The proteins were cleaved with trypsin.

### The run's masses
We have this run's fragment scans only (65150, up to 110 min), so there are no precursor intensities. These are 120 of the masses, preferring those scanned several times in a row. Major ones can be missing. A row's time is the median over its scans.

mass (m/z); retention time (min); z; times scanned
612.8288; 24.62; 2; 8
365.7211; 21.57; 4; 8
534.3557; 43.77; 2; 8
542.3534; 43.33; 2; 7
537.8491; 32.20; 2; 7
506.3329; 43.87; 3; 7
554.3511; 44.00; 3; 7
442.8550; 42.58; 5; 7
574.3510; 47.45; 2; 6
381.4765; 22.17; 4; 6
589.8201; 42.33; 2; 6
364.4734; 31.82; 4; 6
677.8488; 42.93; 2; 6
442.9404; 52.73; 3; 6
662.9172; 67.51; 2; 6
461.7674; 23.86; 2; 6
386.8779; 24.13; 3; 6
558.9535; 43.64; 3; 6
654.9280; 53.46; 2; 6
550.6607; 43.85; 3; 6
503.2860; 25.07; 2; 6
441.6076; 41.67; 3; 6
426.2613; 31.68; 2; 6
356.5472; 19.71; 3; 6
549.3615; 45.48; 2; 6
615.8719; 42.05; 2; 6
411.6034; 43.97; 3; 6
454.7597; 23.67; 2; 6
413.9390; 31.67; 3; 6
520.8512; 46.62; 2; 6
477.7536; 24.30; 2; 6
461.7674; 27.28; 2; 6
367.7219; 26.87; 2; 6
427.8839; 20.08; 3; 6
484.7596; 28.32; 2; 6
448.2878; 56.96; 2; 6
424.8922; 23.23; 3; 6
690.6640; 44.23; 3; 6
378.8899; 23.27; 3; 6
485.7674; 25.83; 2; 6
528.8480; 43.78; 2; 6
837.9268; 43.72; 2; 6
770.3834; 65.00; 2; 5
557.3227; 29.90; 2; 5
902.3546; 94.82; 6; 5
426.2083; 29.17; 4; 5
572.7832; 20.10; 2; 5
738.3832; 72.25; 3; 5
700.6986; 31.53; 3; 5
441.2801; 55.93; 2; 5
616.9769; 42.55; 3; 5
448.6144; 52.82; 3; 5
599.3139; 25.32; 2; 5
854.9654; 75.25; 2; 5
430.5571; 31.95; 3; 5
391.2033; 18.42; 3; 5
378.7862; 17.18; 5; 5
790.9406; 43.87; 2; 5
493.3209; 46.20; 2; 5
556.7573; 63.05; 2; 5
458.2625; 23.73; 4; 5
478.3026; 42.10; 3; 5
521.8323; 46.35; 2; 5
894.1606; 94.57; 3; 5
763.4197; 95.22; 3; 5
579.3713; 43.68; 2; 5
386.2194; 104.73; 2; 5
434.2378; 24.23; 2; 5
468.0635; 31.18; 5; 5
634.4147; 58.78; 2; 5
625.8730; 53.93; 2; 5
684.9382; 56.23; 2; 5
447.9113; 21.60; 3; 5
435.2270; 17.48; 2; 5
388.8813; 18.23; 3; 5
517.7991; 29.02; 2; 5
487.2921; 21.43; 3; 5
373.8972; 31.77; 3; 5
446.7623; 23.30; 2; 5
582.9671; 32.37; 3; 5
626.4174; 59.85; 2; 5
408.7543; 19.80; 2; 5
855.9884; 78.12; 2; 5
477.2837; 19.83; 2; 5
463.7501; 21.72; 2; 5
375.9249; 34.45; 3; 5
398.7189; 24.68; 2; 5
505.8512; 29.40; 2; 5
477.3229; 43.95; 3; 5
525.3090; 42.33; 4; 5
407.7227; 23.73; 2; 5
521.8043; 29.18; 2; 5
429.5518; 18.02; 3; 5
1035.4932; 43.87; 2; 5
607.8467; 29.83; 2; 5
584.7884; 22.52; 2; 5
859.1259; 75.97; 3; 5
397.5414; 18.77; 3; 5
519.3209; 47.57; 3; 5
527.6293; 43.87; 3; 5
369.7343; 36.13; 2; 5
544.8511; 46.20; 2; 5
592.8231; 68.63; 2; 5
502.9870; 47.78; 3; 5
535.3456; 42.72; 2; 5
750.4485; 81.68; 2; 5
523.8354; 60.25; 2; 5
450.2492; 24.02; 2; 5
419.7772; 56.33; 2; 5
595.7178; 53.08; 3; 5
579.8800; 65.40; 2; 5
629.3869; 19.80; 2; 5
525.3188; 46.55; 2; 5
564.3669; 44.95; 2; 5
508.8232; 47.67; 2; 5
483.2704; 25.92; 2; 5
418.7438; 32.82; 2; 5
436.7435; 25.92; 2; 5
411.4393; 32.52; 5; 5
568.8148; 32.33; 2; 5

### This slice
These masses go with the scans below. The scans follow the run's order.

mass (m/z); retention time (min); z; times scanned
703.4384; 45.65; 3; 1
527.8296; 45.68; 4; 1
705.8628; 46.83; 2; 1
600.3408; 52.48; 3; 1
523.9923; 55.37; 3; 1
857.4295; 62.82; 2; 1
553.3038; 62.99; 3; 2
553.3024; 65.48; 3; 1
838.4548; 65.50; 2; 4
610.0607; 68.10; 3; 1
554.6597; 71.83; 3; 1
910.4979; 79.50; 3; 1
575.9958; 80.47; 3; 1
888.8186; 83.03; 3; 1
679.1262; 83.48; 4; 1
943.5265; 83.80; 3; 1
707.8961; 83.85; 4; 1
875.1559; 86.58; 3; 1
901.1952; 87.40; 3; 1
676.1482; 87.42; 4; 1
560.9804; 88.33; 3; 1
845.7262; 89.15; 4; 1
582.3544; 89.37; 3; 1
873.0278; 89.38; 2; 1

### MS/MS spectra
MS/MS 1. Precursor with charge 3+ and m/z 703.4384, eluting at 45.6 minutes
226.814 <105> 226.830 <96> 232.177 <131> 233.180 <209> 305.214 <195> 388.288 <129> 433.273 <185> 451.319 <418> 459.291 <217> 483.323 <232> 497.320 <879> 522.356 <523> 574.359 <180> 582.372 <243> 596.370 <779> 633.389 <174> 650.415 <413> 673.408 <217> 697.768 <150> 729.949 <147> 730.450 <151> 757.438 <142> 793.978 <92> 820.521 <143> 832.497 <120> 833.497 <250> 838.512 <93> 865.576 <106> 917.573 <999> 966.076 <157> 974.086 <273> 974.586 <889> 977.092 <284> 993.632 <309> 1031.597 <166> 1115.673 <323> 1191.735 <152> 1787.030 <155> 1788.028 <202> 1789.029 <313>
Assigned peaks:
451.319 y1
522.356 y2
650.415 y3
820.521 y5
917.573 y6
459.291 y6²⁺
1115.673 y8
433.273 b1
865.576 b2
993.632 b3
497.320 b3²⁺
1191.735 b5
596.370 b5²⁺
673.408 b7²⁺
729.949 b8²⁺
793.978 b9²⁺
633.389 y3-NH3
697.768 precursor-NH3³⁺
305.214 intact tag
730.450 b8²⁺ M+1
Proposed sequence: [TMTpro]-QK[TMTpro]QPTPGIQAK[TMTpro]
ID confidence: 99%
Lower-ranked matches: nothing close

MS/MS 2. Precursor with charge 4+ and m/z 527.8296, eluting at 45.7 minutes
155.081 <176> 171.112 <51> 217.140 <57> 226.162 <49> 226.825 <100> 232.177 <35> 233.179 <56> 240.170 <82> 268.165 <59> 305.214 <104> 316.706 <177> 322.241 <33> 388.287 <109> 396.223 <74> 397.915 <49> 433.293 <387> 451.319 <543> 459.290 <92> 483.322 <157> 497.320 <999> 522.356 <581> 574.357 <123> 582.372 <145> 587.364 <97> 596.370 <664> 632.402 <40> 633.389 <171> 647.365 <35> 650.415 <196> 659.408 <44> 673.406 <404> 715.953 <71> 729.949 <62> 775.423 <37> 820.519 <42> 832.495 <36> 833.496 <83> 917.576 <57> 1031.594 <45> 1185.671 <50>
Same neutral mass as scan 1, in a different charge state and at about the same time. Recurring here: that scan's b7²⁺, b8²⁺, y1, y2, y3, y5, y6 and y6²⁺.
Assigned peaks:
451.319 y1
226.162 y1²⁺
522.356 y2
650.415 y3
820.519 y5
917.576 y6
459.290 y6²⁺
433.293 b2²⁺
497.320 b3²⁺
596.370 b5²⁺
673.406 b7²⁺
729.949 b8²⁺
632.402 y3-H2O
633.389 y3-NH3
587.364 b5-H2O²⁺
155.081 PG internal
171.112 GI internal
268.165 PGI internal
396.223 PGIQ internal
305.214 intact tag
Proposed sequence: [TMTpro]-QK[TMTpro]QPTPGIQAK[TMTpro]
ID confidence: 99%
Lower-ranked matches: nothing close

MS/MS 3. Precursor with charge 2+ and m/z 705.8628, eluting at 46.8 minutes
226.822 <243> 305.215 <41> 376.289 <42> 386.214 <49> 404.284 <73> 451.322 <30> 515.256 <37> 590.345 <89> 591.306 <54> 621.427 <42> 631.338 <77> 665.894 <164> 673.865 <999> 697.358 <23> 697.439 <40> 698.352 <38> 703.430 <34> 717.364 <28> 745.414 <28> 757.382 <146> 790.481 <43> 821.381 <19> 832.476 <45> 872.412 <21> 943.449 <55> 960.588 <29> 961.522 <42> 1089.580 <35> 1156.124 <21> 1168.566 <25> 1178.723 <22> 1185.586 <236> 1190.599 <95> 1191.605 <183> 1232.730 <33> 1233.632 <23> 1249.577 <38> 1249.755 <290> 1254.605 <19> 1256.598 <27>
Assigned peaks:
821.381 y6
404.284 b1
590.345 b3
703.430 b4
832.476 b5
961.522 b6
1089.580 b7
386.214 y3-CH4SO
515.256 y4-CH4SO
757.382 y6-CH4SO
872.412 y7-CH4SO
943.449 y8-CH4SO
376.289 a1
673.865 precursor-CH4SO²⁺
697.358 precursor-NH3²⁺
305.215 intact tag
Proposed sequence: [TMTpro]-VADLEEQM[Oxidation]R
ID confidence: 90%
Lower-ranked matches: nothing close

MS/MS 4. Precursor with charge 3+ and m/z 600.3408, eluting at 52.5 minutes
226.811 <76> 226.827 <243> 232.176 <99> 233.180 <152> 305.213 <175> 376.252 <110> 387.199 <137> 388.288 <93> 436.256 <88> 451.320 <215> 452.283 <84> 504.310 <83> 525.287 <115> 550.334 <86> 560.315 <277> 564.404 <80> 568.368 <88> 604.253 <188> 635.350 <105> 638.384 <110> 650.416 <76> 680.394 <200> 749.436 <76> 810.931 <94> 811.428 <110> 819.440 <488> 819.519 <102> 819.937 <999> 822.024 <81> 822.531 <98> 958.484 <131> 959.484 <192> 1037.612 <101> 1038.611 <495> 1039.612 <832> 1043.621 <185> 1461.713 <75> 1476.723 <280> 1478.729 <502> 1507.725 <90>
Assigned peaks:
387.199 y3
560.315 y6²⁺
452.283 b1
680.394 b3
638.384 b5²⁺
305.213 intact tag
Proposed sequence: [TMTpro]-FIDYK[TMTpro]HPDR
ID confidence: 90%
Lower-ranked matches: nothing close

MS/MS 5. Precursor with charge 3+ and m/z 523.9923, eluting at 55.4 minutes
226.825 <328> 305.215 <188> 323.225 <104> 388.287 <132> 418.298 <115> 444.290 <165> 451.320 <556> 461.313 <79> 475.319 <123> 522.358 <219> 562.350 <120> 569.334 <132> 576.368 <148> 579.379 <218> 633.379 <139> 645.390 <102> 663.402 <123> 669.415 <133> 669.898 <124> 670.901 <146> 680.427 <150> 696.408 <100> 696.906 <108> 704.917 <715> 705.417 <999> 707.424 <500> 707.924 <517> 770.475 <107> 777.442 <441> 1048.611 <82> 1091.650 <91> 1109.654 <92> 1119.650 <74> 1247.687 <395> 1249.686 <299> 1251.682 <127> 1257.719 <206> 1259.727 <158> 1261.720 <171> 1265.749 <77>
Assigned peaks:
451.320 y1
522.358 y2
770.475 y4
1109.654 y7
461.313 b1
1048.611 b6
1119.650 b7
1091.650 y7-H2O
305.215 intact tag
Proposed sequence: [TMTpro]-RPLETFAK[TMTpro]
ID confidence: 99%
Lower-ranked matches: nothing close

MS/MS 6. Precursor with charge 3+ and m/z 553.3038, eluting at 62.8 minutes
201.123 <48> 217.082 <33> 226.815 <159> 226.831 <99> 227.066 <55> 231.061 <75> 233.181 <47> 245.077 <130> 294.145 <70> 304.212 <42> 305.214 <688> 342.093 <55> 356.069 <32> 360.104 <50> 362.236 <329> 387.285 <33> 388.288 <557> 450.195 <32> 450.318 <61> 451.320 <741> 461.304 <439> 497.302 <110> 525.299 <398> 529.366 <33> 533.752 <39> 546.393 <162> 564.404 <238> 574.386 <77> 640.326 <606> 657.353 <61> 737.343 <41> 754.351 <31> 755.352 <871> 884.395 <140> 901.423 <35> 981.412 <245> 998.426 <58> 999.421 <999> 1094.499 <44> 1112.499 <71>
Assigned peaks: none
Proposed sequence: unassigned

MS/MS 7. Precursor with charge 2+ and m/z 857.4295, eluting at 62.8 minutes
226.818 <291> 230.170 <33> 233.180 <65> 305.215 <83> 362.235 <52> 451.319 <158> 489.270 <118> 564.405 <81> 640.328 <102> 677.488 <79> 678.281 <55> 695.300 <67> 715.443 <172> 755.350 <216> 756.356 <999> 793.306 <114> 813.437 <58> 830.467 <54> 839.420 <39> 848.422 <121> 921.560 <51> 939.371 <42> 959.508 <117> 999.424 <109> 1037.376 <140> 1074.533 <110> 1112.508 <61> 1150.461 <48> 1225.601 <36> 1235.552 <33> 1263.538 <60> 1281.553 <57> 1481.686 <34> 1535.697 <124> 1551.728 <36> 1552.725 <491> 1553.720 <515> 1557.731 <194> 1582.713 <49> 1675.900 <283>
Assigned peaks:
451.319 y1
564.405 y2
677.488 y3
830.467 y4
959.508 y5
1074.533 y6
362.235 b1
640.328 b3
755.350 b4
1037.376 b6
1150.461 b7
1263.538 b8
813.437 y4-NH3
1235.552 a8
848.422 precursor-H2O²⁺
305.215 intact tag
Proposed sequence: [TMTpro]-GYDDEDILK[TMTpro] plus a calcium ion in place of two protons (+37.947 Da), site not determined
ID confidence: 90%
Lower-ranked matches: nothing close

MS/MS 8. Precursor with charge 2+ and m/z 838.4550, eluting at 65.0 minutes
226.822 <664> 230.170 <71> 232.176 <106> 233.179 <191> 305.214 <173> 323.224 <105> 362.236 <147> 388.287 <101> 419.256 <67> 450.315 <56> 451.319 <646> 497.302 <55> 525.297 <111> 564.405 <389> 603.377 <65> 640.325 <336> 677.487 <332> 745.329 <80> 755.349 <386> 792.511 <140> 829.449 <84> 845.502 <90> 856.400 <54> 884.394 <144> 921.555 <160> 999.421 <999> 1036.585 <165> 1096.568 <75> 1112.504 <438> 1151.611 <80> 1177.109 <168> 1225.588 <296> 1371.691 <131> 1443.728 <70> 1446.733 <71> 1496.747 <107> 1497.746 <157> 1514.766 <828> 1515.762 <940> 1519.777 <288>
Against scan 7, the neutral mass is about 37.95 Da lighter. The peaks in common include scan 7's b1, b3, b4, y1, y2 and y3. Moved by the same mass: scan 7's b6 to 999.421, b7 to 1112.504, b8 to 1225.588, y4 to 792.511, y5 to 921.555.
Assigned peaks:
451.319 y1
564.405 y2
677.487 y3
792.511 y4
921.555 y5
1036.585 y6
1151.611 y7
362.236 b1
525.297 b2
640.325 b3
755.349 b4
884.394 b5
999.421 b6
1112.504 b7
1225.588 b8
497.302 a2
856.400 a5
829.449 precursor-H2O²⁺
305.214 intact tag
Proposed sequence: [TMTpro]-GYDDEDILK[TMTpro]
ID confidence: 99%
Lower-ranked matches: nothing close

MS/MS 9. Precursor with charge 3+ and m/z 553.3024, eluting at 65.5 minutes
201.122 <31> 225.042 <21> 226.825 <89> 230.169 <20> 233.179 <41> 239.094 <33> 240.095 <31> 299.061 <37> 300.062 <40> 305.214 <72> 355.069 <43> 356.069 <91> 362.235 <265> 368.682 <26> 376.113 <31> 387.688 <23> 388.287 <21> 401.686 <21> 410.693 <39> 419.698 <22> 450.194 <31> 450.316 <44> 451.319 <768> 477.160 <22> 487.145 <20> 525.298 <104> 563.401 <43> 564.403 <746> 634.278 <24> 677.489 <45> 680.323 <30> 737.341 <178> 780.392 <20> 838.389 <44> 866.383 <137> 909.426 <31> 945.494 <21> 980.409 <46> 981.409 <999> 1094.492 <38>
Assigned peaks:
451.319 y1
564.403 y2
677.489 y3
362.235 b1
525.298 b2
737.341 b4
866.383 b5
981.409 b6
1094.492 b7
838.389 a5
376.113 YD[Dehydrated]D internal
305.214 intact tag
Proposed sequence: [TMTpro]-GYD[Dehydrated]DEDILK[TMTpro]
ID confidence: 45%
Lower-ranked matches: [TMTpro]-GYDD[Dehydrated]EDILK[TMTpro] (prob. 45%)
The doubt is over which residue is modified.

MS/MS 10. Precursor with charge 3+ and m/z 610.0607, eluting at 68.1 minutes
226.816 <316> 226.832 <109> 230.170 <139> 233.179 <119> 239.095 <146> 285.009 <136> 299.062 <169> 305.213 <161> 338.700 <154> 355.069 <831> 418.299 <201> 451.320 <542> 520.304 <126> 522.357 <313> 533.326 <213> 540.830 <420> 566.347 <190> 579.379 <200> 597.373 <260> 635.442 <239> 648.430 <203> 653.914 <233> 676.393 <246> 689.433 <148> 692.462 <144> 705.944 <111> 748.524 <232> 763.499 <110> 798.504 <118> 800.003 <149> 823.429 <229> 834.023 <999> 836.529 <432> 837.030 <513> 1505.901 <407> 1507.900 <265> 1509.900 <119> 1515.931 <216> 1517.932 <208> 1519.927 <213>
Assigned peaks:
451.320 y1
522.357 y2
635.442 y3
748.524 y4
648.430 y6²⁺
705.944 y7²⁺
418.299 b1
533.326 b2
540.830 b4²⁺
597.373 b5²⁺
653.914 b6²⁺
689.433 b7²⁺
305.213 intact tag
Proposed sequence: [TMTpro]-IDK[TMTpro]DLLAK[TMTpro]
ID confidence: 99%
Lower-ranked matches: nothing close

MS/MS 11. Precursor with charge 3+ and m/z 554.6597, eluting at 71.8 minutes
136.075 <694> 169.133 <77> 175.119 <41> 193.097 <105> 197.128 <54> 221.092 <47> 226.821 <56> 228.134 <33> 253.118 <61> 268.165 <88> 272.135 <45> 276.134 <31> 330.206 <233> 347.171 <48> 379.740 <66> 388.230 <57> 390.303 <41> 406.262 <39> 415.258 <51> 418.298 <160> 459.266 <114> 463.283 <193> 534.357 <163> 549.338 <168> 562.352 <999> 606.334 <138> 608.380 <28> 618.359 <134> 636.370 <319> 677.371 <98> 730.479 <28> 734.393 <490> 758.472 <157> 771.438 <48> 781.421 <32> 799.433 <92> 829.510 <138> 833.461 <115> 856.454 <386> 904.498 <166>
Assigned peaks:
175.119 y1
388.230 y3
459.266 y4
606.334 y5
677.371 y6
734.393 y7
833.461 y8
904.498 y9
406.262 b1
463.283 b2
562.352 b3
758.472 b5
829.510 b6
272.135 y2-NH3
534.357 a3
730.479 a5
169.133 VP-CO internal
197.128 VP internal
228.134 AVG internal
268.165 PVA internal
276.134 GAF internal
347.171 GAFA internal
Proposed sequence: [TMTpro]-TGVPVAVGAFAVNR
ID confidence: 99%
Lower-ranked matches: nothing close

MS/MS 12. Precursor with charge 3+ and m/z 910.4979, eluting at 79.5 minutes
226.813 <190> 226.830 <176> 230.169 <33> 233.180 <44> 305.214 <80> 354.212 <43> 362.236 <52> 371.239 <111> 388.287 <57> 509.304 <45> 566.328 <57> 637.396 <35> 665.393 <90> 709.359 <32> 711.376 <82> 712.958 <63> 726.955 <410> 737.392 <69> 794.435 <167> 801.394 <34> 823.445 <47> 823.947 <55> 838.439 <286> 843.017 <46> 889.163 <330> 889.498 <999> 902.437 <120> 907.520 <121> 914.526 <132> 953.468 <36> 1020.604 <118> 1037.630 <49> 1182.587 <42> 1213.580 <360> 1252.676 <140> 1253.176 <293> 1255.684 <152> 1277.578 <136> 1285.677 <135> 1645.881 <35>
Assigned peaks:
371.239 y3
801.394 y7
902.437 y8
1277.578 y11
362.236 b1
509.304 b2
566.328 b3
665.393 b4
794.435 b5
907.520 b6
1020.604 b7
726.955 b8²⁺
914.526 b11²⁺
354.212 y3-NH3
737.392 y7-CH4SO
838.439 y8-CH4SO
953.468 y9-CH4SO
1213.580 y11-CH4SO
1645.881 y12-CH4SO
637.396 a4
889.163 precursor-CH4SO³⁺
305.214 intact tag
889.498 precursor-CH4SO³⁺ M+1
Proposed sequence: [TMTpro]-GFGVELLK[TMTpro]PYDTPM[Oxidation]GEPVR
ID confidence: 99%
Lower-ranked matches: nothing close

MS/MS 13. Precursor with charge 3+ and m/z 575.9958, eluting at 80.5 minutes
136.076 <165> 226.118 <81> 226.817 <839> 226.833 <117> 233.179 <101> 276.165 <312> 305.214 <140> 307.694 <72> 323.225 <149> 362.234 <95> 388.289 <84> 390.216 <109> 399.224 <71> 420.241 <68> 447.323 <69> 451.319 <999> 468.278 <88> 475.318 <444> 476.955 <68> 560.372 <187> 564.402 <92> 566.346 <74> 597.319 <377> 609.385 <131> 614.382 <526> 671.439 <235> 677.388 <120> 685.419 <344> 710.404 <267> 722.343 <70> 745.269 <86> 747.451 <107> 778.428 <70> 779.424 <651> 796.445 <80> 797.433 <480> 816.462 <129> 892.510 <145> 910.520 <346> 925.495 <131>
Assigned peaks:
451.319 y1
614.382 y2
307.694 y2²⁺
685.419 y3
816.462 y4
420.241 y8³⁺
468.278 b1
597.319 b2
710.404 b3
797.433 b4
910.520 b5
779.424 b4-H2O
892.510 b5-H2O
136.076 imm(Y)
305.214 intact tag
Proposed sequence: [TMTpro]-YEISLMAYK[TMTpro]
ID confidence: 99%
Lower-ranked matches: nothing close

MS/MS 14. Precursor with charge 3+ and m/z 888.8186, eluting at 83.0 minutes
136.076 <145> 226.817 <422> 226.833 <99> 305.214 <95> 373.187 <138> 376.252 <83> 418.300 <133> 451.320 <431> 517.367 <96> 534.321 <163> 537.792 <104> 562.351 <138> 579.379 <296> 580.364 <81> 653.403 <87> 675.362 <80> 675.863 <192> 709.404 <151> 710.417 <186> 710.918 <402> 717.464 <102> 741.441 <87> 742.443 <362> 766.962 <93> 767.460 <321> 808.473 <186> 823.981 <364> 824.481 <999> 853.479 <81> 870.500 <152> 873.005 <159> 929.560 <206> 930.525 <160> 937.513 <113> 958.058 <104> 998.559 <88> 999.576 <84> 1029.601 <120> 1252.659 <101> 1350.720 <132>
Assigned peaks:
451.320 y1
580.364 y2
709.404 y3
808.473 y4
937.513 y5
537.792 y6²⁺
1350.720 y8
675.863 y8²⁺
418.300 b1
517.367 b2
767.460 b4
930.525 b5
1029.601 b6
562.351 y2-H2O
136.076 imm(Y)
305.214 intact tag
Proposed sequence: [TMTpro]-LVYSYVTSPLYHEVEEK[TMTpro]
ID confidence: 99%
Lower-ranked matches: nothing close

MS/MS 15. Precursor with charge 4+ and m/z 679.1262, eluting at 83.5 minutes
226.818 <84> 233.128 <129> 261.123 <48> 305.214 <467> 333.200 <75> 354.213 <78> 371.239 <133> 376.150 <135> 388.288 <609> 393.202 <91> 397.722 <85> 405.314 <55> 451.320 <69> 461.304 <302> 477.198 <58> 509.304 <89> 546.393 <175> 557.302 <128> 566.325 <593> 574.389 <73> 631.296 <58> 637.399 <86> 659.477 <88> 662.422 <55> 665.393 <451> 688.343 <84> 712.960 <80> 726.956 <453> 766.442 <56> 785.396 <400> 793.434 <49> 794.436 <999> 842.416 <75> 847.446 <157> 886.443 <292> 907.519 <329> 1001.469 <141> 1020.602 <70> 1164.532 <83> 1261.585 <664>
Compared with scan 12, the neutral mass is about 16.00 Da lighter. The peaks in common include that scan's b2, b3, b4, b5, b6, b7, b8²⁺ and y3. Moved by the same mass: that scan's y7 to 785.396, y8 to 886.443, y11 to 1261.585.
Assigned peaks:
371.239 y3
557.302 y5
688.343 y6
785.396 y7
393.202 y7²⁺
886.443 y8
1001.469 y9
1164.532 y10
1261.585 y11
631.296 y11²⁺
847.446 y12²⁺
509.304 b2
566.325 b3
665.393 b4
794.436 b5
907.519 b6
1020.602 b7
726.956 b8²⁺
354.213 y3-NH3
637.399 a4
766.442 a5
233.128 PY-CO internal
261.123 PY internal
376.150 PYD internal
477.198 PYDT internal
546.393 LK[TMTpro] internal
659.477 LLK[TMTpro] internal
305.214 intact tag
Proposed sequence: [TMTpro]-GFGVELLK[TMTpro]PYDTPMGEPVR
ID confidence: 99%
Lower-ranked matches: nothing close

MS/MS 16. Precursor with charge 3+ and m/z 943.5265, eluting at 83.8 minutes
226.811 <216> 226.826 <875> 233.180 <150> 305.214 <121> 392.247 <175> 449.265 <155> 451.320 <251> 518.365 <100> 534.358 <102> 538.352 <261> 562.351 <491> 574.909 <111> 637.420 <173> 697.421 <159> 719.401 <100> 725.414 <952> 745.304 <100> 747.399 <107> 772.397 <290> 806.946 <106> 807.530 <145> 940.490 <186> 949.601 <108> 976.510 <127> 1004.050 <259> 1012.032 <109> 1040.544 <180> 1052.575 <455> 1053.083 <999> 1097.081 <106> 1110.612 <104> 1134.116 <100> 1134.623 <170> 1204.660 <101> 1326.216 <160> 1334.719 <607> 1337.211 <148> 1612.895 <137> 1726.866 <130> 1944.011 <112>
Assigned peaks:
451.320 y1
538.352 y2
637.420 y3
807.530 y5
949.601 y7
1612.895 y14
806.946 y14²⁺
1004.050 y18²⁺
1052.575 y19²⁺
1134.116 y20²⁺
392.247 b1
449.265 b2
562.351 b3
725.414 b4
534.358 a3
697.421 a4
305.214 intact tag
1053.083 y19²⁺ M+1
1134.623 y20²⁺ M+1
Proposed sequence: [TMTpro]-SGLYPPPSLPSGLGTEAAGIVSK[TMTpro] plus a sodium ion in place of a proton (+21.982 Da), site not determined
ID confidence: 90%
Lower-ranked matches: nothing close

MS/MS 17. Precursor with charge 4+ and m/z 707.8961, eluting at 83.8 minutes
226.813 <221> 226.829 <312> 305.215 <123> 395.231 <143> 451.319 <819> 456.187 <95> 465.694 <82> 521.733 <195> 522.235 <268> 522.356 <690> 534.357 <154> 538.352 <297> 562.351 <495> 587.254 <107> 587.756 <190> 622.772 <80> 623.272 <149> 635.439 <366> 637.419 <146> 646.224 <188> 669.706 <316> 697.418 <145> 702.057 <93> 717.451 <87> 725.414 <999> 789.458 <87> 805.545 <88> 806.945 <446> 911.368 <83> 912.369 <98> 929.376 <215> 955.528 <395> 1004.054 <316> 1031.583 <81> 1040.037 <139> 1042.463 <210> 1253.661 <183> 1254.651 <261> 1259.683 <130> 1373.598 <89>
Assigned peaks:
451.319 y1
538.352 y2
637.419 y3
806.945 y14²⁺
955.528 y17²⁺
1004.054 y18²⁺
562.351 b3
725.414 b4
534.357 a3
697.418 a4
395.231 PPSL internal
305.215 intact tag
Proposed sequence: [TMTpro]-SGLYPPPSLPSGLGTEAAGIVSK[TMTpro] + a sodium ion in place of a proton (+21.982 Da) (site open)
ID confidence: 40%
Lower-ranked matches: nothing close

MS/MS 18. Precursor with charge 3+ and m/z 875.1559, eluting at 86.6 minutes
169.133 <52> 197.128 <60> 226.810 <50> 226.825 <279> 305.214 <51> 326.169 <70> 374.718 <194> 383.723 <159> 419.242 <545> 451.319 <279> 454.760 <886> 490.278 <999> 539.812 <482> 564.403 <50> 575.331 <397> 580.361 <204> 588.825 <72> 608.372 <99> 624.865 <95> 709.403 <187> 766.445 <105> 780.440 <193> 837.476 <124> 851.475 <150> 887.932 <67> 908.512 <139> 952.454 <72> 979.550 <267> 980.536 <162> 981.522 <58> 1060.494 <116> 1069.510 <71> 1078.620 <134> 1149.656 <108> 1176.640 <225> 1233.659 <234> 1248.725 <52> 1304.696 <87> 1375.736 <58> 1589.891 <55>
Assigned peaks:
451.319 y1
580.361 y2
709.403 y3
780.440 y4
851.475 y5
1176.640 y8
588.825 y8²⁺
1233.659 y9
1304.696 y10
1375.736 y11
608.372 b3
766.445 b5
837.476 b6
908.512 b7
979.550 b8
1078.620 b9
1149.656 b10
1248.725 b11
326.169 PVE internal
305.214 intact tag
Proposed sequence: [TMTpro]-FGVSAAAAVAVAAGPVEAAEEK[TMTpro]
ID confidence: 99%
Lower-ranked matches: nothing close

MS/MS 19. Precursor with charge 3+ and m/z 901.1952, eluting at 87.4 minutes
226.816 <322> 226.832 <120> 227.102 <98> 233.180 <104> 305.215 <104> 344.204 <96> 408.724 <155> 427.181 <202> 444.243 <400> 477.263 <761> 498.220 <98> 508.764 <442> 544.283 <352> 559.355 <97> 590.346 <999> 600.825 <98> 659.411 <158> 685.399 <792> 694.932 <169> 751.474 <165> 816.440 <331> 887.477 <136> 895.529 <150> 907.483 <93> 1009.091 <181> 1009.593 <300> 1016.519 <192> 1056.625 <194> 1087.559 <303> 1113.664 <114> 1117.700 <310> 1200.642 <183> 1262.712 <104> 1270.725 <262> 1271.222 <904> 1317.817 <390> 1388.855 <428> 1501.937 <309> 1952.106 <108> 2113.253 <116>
Assigned peaks:
685.399 y7
1117.700 y8
559.355 y8²⁺
1317.817 y10
659.411 y10²⁺
1388.855 y11
694.932 y11²⁺
1501.937 y12
751.474 y12²⁺
1056.625 y18²⁺
477.263 b2
590.346 b3
816.440 b5
887.477 b6
1016.519 b7
1087.559 b8
1200.642 b9
1009.091 b14²⁺
227.102 PE internal
427.181 PEAE internal
498.220 PEAEA internal
305.215 intact tag
1009.593 b14²⁺ M+1
Proposed sequence: [TMTpro]-GDIPEAEAILASIK[TMTpro]PAGVVSR
ID confidence: 99%
Lower-ranked matches: nothing close

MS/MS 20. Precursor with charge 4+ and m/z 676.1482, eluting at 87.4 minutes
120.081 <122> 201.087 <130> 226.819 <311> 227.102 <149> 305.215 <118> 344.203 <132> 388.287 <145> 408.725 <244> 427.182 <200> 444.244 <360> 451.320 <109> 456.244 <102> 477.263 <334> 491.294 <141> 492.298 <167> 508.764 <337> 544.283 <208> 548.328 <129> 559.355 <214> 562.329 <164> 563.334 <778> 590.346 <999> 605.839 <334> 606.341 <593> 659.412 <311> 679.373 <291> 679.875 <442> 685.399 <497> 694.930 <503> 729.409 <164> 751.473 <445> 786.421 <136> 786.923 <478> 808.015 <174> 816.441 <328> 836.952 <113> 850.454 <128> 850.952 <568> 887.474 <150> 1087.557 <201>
Same neutral mass as scan 19, in a different charge state and at about the same time. Shared peaks include that scan's b5, b6, b8, y7, y8²⁺, y10²⁺, y11²⁺ and y12²⁺.
Assigned peaks:
685.399 y7
559.355 y8²⁺
659.412 y10²⁺
694.930 y11²⁺
751.473 y12²⁺
808.015 y13²⁺
477.263 b2
590.346 b3
816.441 b5
887.474 b6
1087.557 b8
427.182 PEAE internal
305.215 intact tag
Proposed sequence: [TMTpro]-GDIPEAEAILASIK[TMTpro]PAGVVSR
ID confidence: 99%
Lower-ranked matches: nothing close

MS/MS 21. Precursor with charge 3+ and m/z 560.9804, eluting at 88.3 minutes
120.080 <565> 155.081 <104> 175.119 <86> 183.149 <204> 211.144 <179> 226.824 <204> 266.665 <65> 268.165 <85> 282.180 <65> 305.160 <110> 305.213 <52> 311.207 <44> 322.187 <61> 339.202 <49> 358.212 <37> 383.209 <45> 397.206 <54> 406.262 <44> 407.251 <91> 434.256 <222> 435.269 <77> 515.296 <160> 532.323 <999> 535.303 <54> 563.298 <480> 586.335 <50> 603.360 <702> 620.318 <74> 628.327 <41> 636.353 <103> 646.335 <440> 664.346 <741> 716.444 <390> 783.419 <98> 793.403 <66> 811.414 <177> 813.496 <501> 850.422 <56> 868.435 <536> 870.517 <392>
Assigned peaks:
175.119 y1
322.187 y2
435.269 y3
532.323 y4
266.665 y4²⁺
603.360 y5
716.444 y6
813.496 y7
407.251 y7²⁺
870.517 y8
434.256 b1
563.298 b2
664.346 b3
811.414 b4
868.435 b5
305.160 y2-NH3
515.296 y4-NH3
586.335 y5-NH3
646.335 b3-H2O
793.403 b4-H2O
850.422 b5-H2O
406.262 a1
535.303 a2
636.353 a3
783.419 a4
155.081 GP internal
183.149 PL-CO internal
211.144 PL internal
268.165 GPL internal
282.180 PLA internal
339.202 GPLA internal
358.212 PLF internal
120.080 imm(F)
305.213 intact tag
Proposed sequence: [TMTpro]-EETFGPLAPLFR
ID confidence: 99%
Lower-ranked matches: nothing close

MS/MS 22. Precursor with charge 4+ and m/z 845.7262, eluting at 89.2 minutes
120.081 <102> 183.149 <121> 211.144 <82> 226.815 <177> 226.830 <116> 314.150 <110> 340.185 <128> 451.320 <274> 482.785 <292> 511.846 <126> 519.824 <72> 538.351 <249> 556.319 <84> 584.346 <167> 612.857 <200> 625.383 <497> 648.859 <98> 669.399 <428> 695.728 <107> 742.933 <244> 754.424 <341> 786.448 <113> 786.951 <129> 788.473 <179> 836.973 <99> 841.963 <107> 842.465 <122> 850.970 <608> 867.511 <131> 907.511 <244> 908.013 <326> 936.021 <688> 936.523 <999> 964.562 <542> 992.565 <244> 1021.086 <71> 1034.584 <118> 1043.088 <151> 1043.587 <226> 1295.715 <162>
Assigned peaks:
451.320 y1
538.351 y2
625.383 y3
754.424 y4
867.511 y5
964.562 y6
482.785 y6²⁺
556.319 y7²⁺
1295.715 y9
519.824 b4²⁺
584.346 b5²⁺
612.857 b6²⁺
669.399 b7²⁺
742.933 b8²⁺
786.448 b9²⁺
850.970 b10²⁺
907.511 b11²⁺
936.021 b12²⁺
992.565 b13²⁺
1043.088 b14²⁺
841.963 b10-H2O²⁺
842.465 b10-NH3²⁺
1034.584 b14-NH3²⁺
183.149 PL-CO internal
211.144 PL internal
340.185 PLE internal
120.081 imm(F)
786.951 b9²⁺ M+1
908.013 b11²⁺ M+1
936.523 b12²⁺ M+1
1043.587 b14²⁺ M+1
Proposed sequence: [TMTpro]-TEK[TMTpro]AEGLFSELGLTPSFPLESSK[TMTpro]
ID confidence: 99%
Lower-ranked matches: nothing close

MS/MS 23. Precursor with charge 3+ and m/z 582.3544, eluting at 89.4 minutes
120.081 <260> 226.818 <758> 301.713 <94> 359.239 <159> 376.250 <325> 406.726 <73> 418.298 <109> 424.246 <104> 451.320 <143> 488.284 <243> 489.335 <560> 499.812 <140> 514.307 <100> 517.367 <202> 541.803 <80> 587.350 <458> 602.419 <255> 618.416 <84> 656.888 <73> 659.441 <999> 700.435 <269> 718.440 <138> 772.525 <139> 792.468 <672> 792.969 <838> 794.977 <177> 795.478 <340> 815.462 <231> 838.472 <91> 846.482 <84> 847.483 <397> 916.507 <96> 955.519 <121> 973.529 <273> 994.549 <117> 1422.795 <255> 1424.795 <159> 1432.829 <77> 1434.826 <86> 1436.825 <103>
Assigned peaks:
359.239 y3
488.284 y4
587.350 y5
700.435 y6
815.462 y7
916.507 y8
973.529 y9
376.250 b1
489.335 b2
602.419 b3
659.441 b4
772.525 b5
955.519 y9-H2O
Proposed sequence: [TMTpro]-AILGLGTDIVEIAR
ID confidence: 99%
Lower-ranked matches: nothing close

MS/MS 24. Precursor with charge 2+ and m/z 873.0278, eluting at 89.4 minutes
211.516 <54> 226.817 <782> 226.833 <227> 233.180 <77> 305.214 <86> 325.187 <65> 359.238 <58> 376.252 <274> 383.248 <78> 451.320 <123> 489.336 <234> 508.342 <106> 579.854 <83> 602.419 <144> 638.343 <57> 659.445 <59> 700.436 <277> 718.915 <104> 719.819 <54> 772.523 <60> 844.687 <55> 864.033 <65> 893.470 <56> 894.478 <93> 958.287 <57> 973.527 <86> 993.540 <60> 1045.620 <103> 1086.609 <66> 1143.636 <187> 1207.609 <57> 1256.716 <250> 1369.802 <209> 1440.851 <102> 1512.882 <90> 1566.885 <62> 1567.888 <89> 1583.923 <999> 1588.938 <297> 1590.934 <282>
The same neutral mass as scan 23, at another charge and at about the same time. The peaks in common include that scan's b1, b2, b3, b4, b5, y3, y6 and y9.
Assigned peaks:
359.238 y3
700.436 y6
973.527 y9
1086.609 y10
1143.636 y11
1256.716 y12
1369.802 y13
376.252 b1
489.336 b2
602.419 b3
659.445 b4
772.523 b5
1045.620 b8
864.033 precursor-H2O²⁺
305.214 intact tag
Proposed sequence: [TMTpro]-AILGLGTDIVEIAR
ID confidence: 99%
Lower-ranked matches: nothing close

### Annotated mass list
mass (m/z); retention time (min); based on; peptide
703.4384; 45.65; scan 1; [TMTpro]-QK[TMTpro]QPTPGIQAK[TMTpro]
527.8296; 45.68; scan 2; [TMTpro]-QK[TMTpro]QPTPGIQAK[TMTpro]
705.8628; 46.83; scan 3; [TMTpro]-VADLEEQM[Oxidation]R
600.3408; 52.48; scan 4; [TMTpro]-FIDYK[TMTpro]HPDR
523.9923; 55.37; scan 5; [TMTpro]-RPLETFAK[TMTpro]
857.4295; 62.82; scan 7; [TMTpro]-GYDDEDILK[TMTpro], carrying a calcium ion in place of two protons (+37.947 Da) at an undetermined site
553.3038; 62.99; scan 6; unlabelled
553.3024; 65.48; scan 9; [TMTpro]-GYD[Dehydrated]DEDILK[TMTpro] (site uncertain)
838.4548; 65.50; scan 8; [TMTpro]-GYDDEDILK[TMTpro]
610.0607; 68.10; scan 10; [TMTpro]-IDK[TMTpro]DLLAK[TMTpro]
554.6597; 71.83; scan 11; [TMTpro]-TGVPVAVGAFAVNR
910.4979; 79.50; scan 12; [TMTpro]-GFGVELLK[TMTpro]PYDTPM[Oxidation]GEPVR
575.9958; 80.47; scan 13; [TMTpro]-YEISLMAYK[TMTpro]
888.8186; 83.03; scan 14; [TMTpro]-LVYSYVTSPLYHEVEEK[TMTpro]
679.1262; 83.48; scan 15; [TMTpro]-GFGVELLK[TMTpro]PYDTPMGEPVR
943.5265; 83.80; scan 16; [TMTpro]-SGLYPPPSLPSGLGTEAAGIVSK[TMTpro] plus a sodium ion in place of a proton (+21.982 Da), site not determined
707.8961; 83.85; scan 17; [TMTpro]-SGLYPPPSLPSGLGTEAAGIVSK[TMTpro] with a sodium ion in place of a proton (+21.982 Da); the site is not settled (only a guess)
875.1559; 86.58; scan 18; [TMTpro]-FGVSAAAAVAVAAGPVEAAEEK[TMTpro]
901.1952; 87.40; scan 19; [TMTpro]-GDIPEAEAILASIK[TMTpro]PAGVVSR
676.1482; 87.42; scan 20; [TMTpro]-GDIPEAEAILASIK[TMTpro]PAGVVSR
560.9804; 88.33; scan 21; [TMTpro]-EETFGPLAPLFR
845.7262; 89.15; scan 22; [TMTpro]-TEK[TMTpro]AEGLFSELGLTPSFPLESSK[TMTpro]
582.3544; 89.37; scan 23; [TMTpro]-AILGLGTDIVEIAR
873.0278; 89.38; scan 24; [TMTpro]-AILGLGTDIVEIAR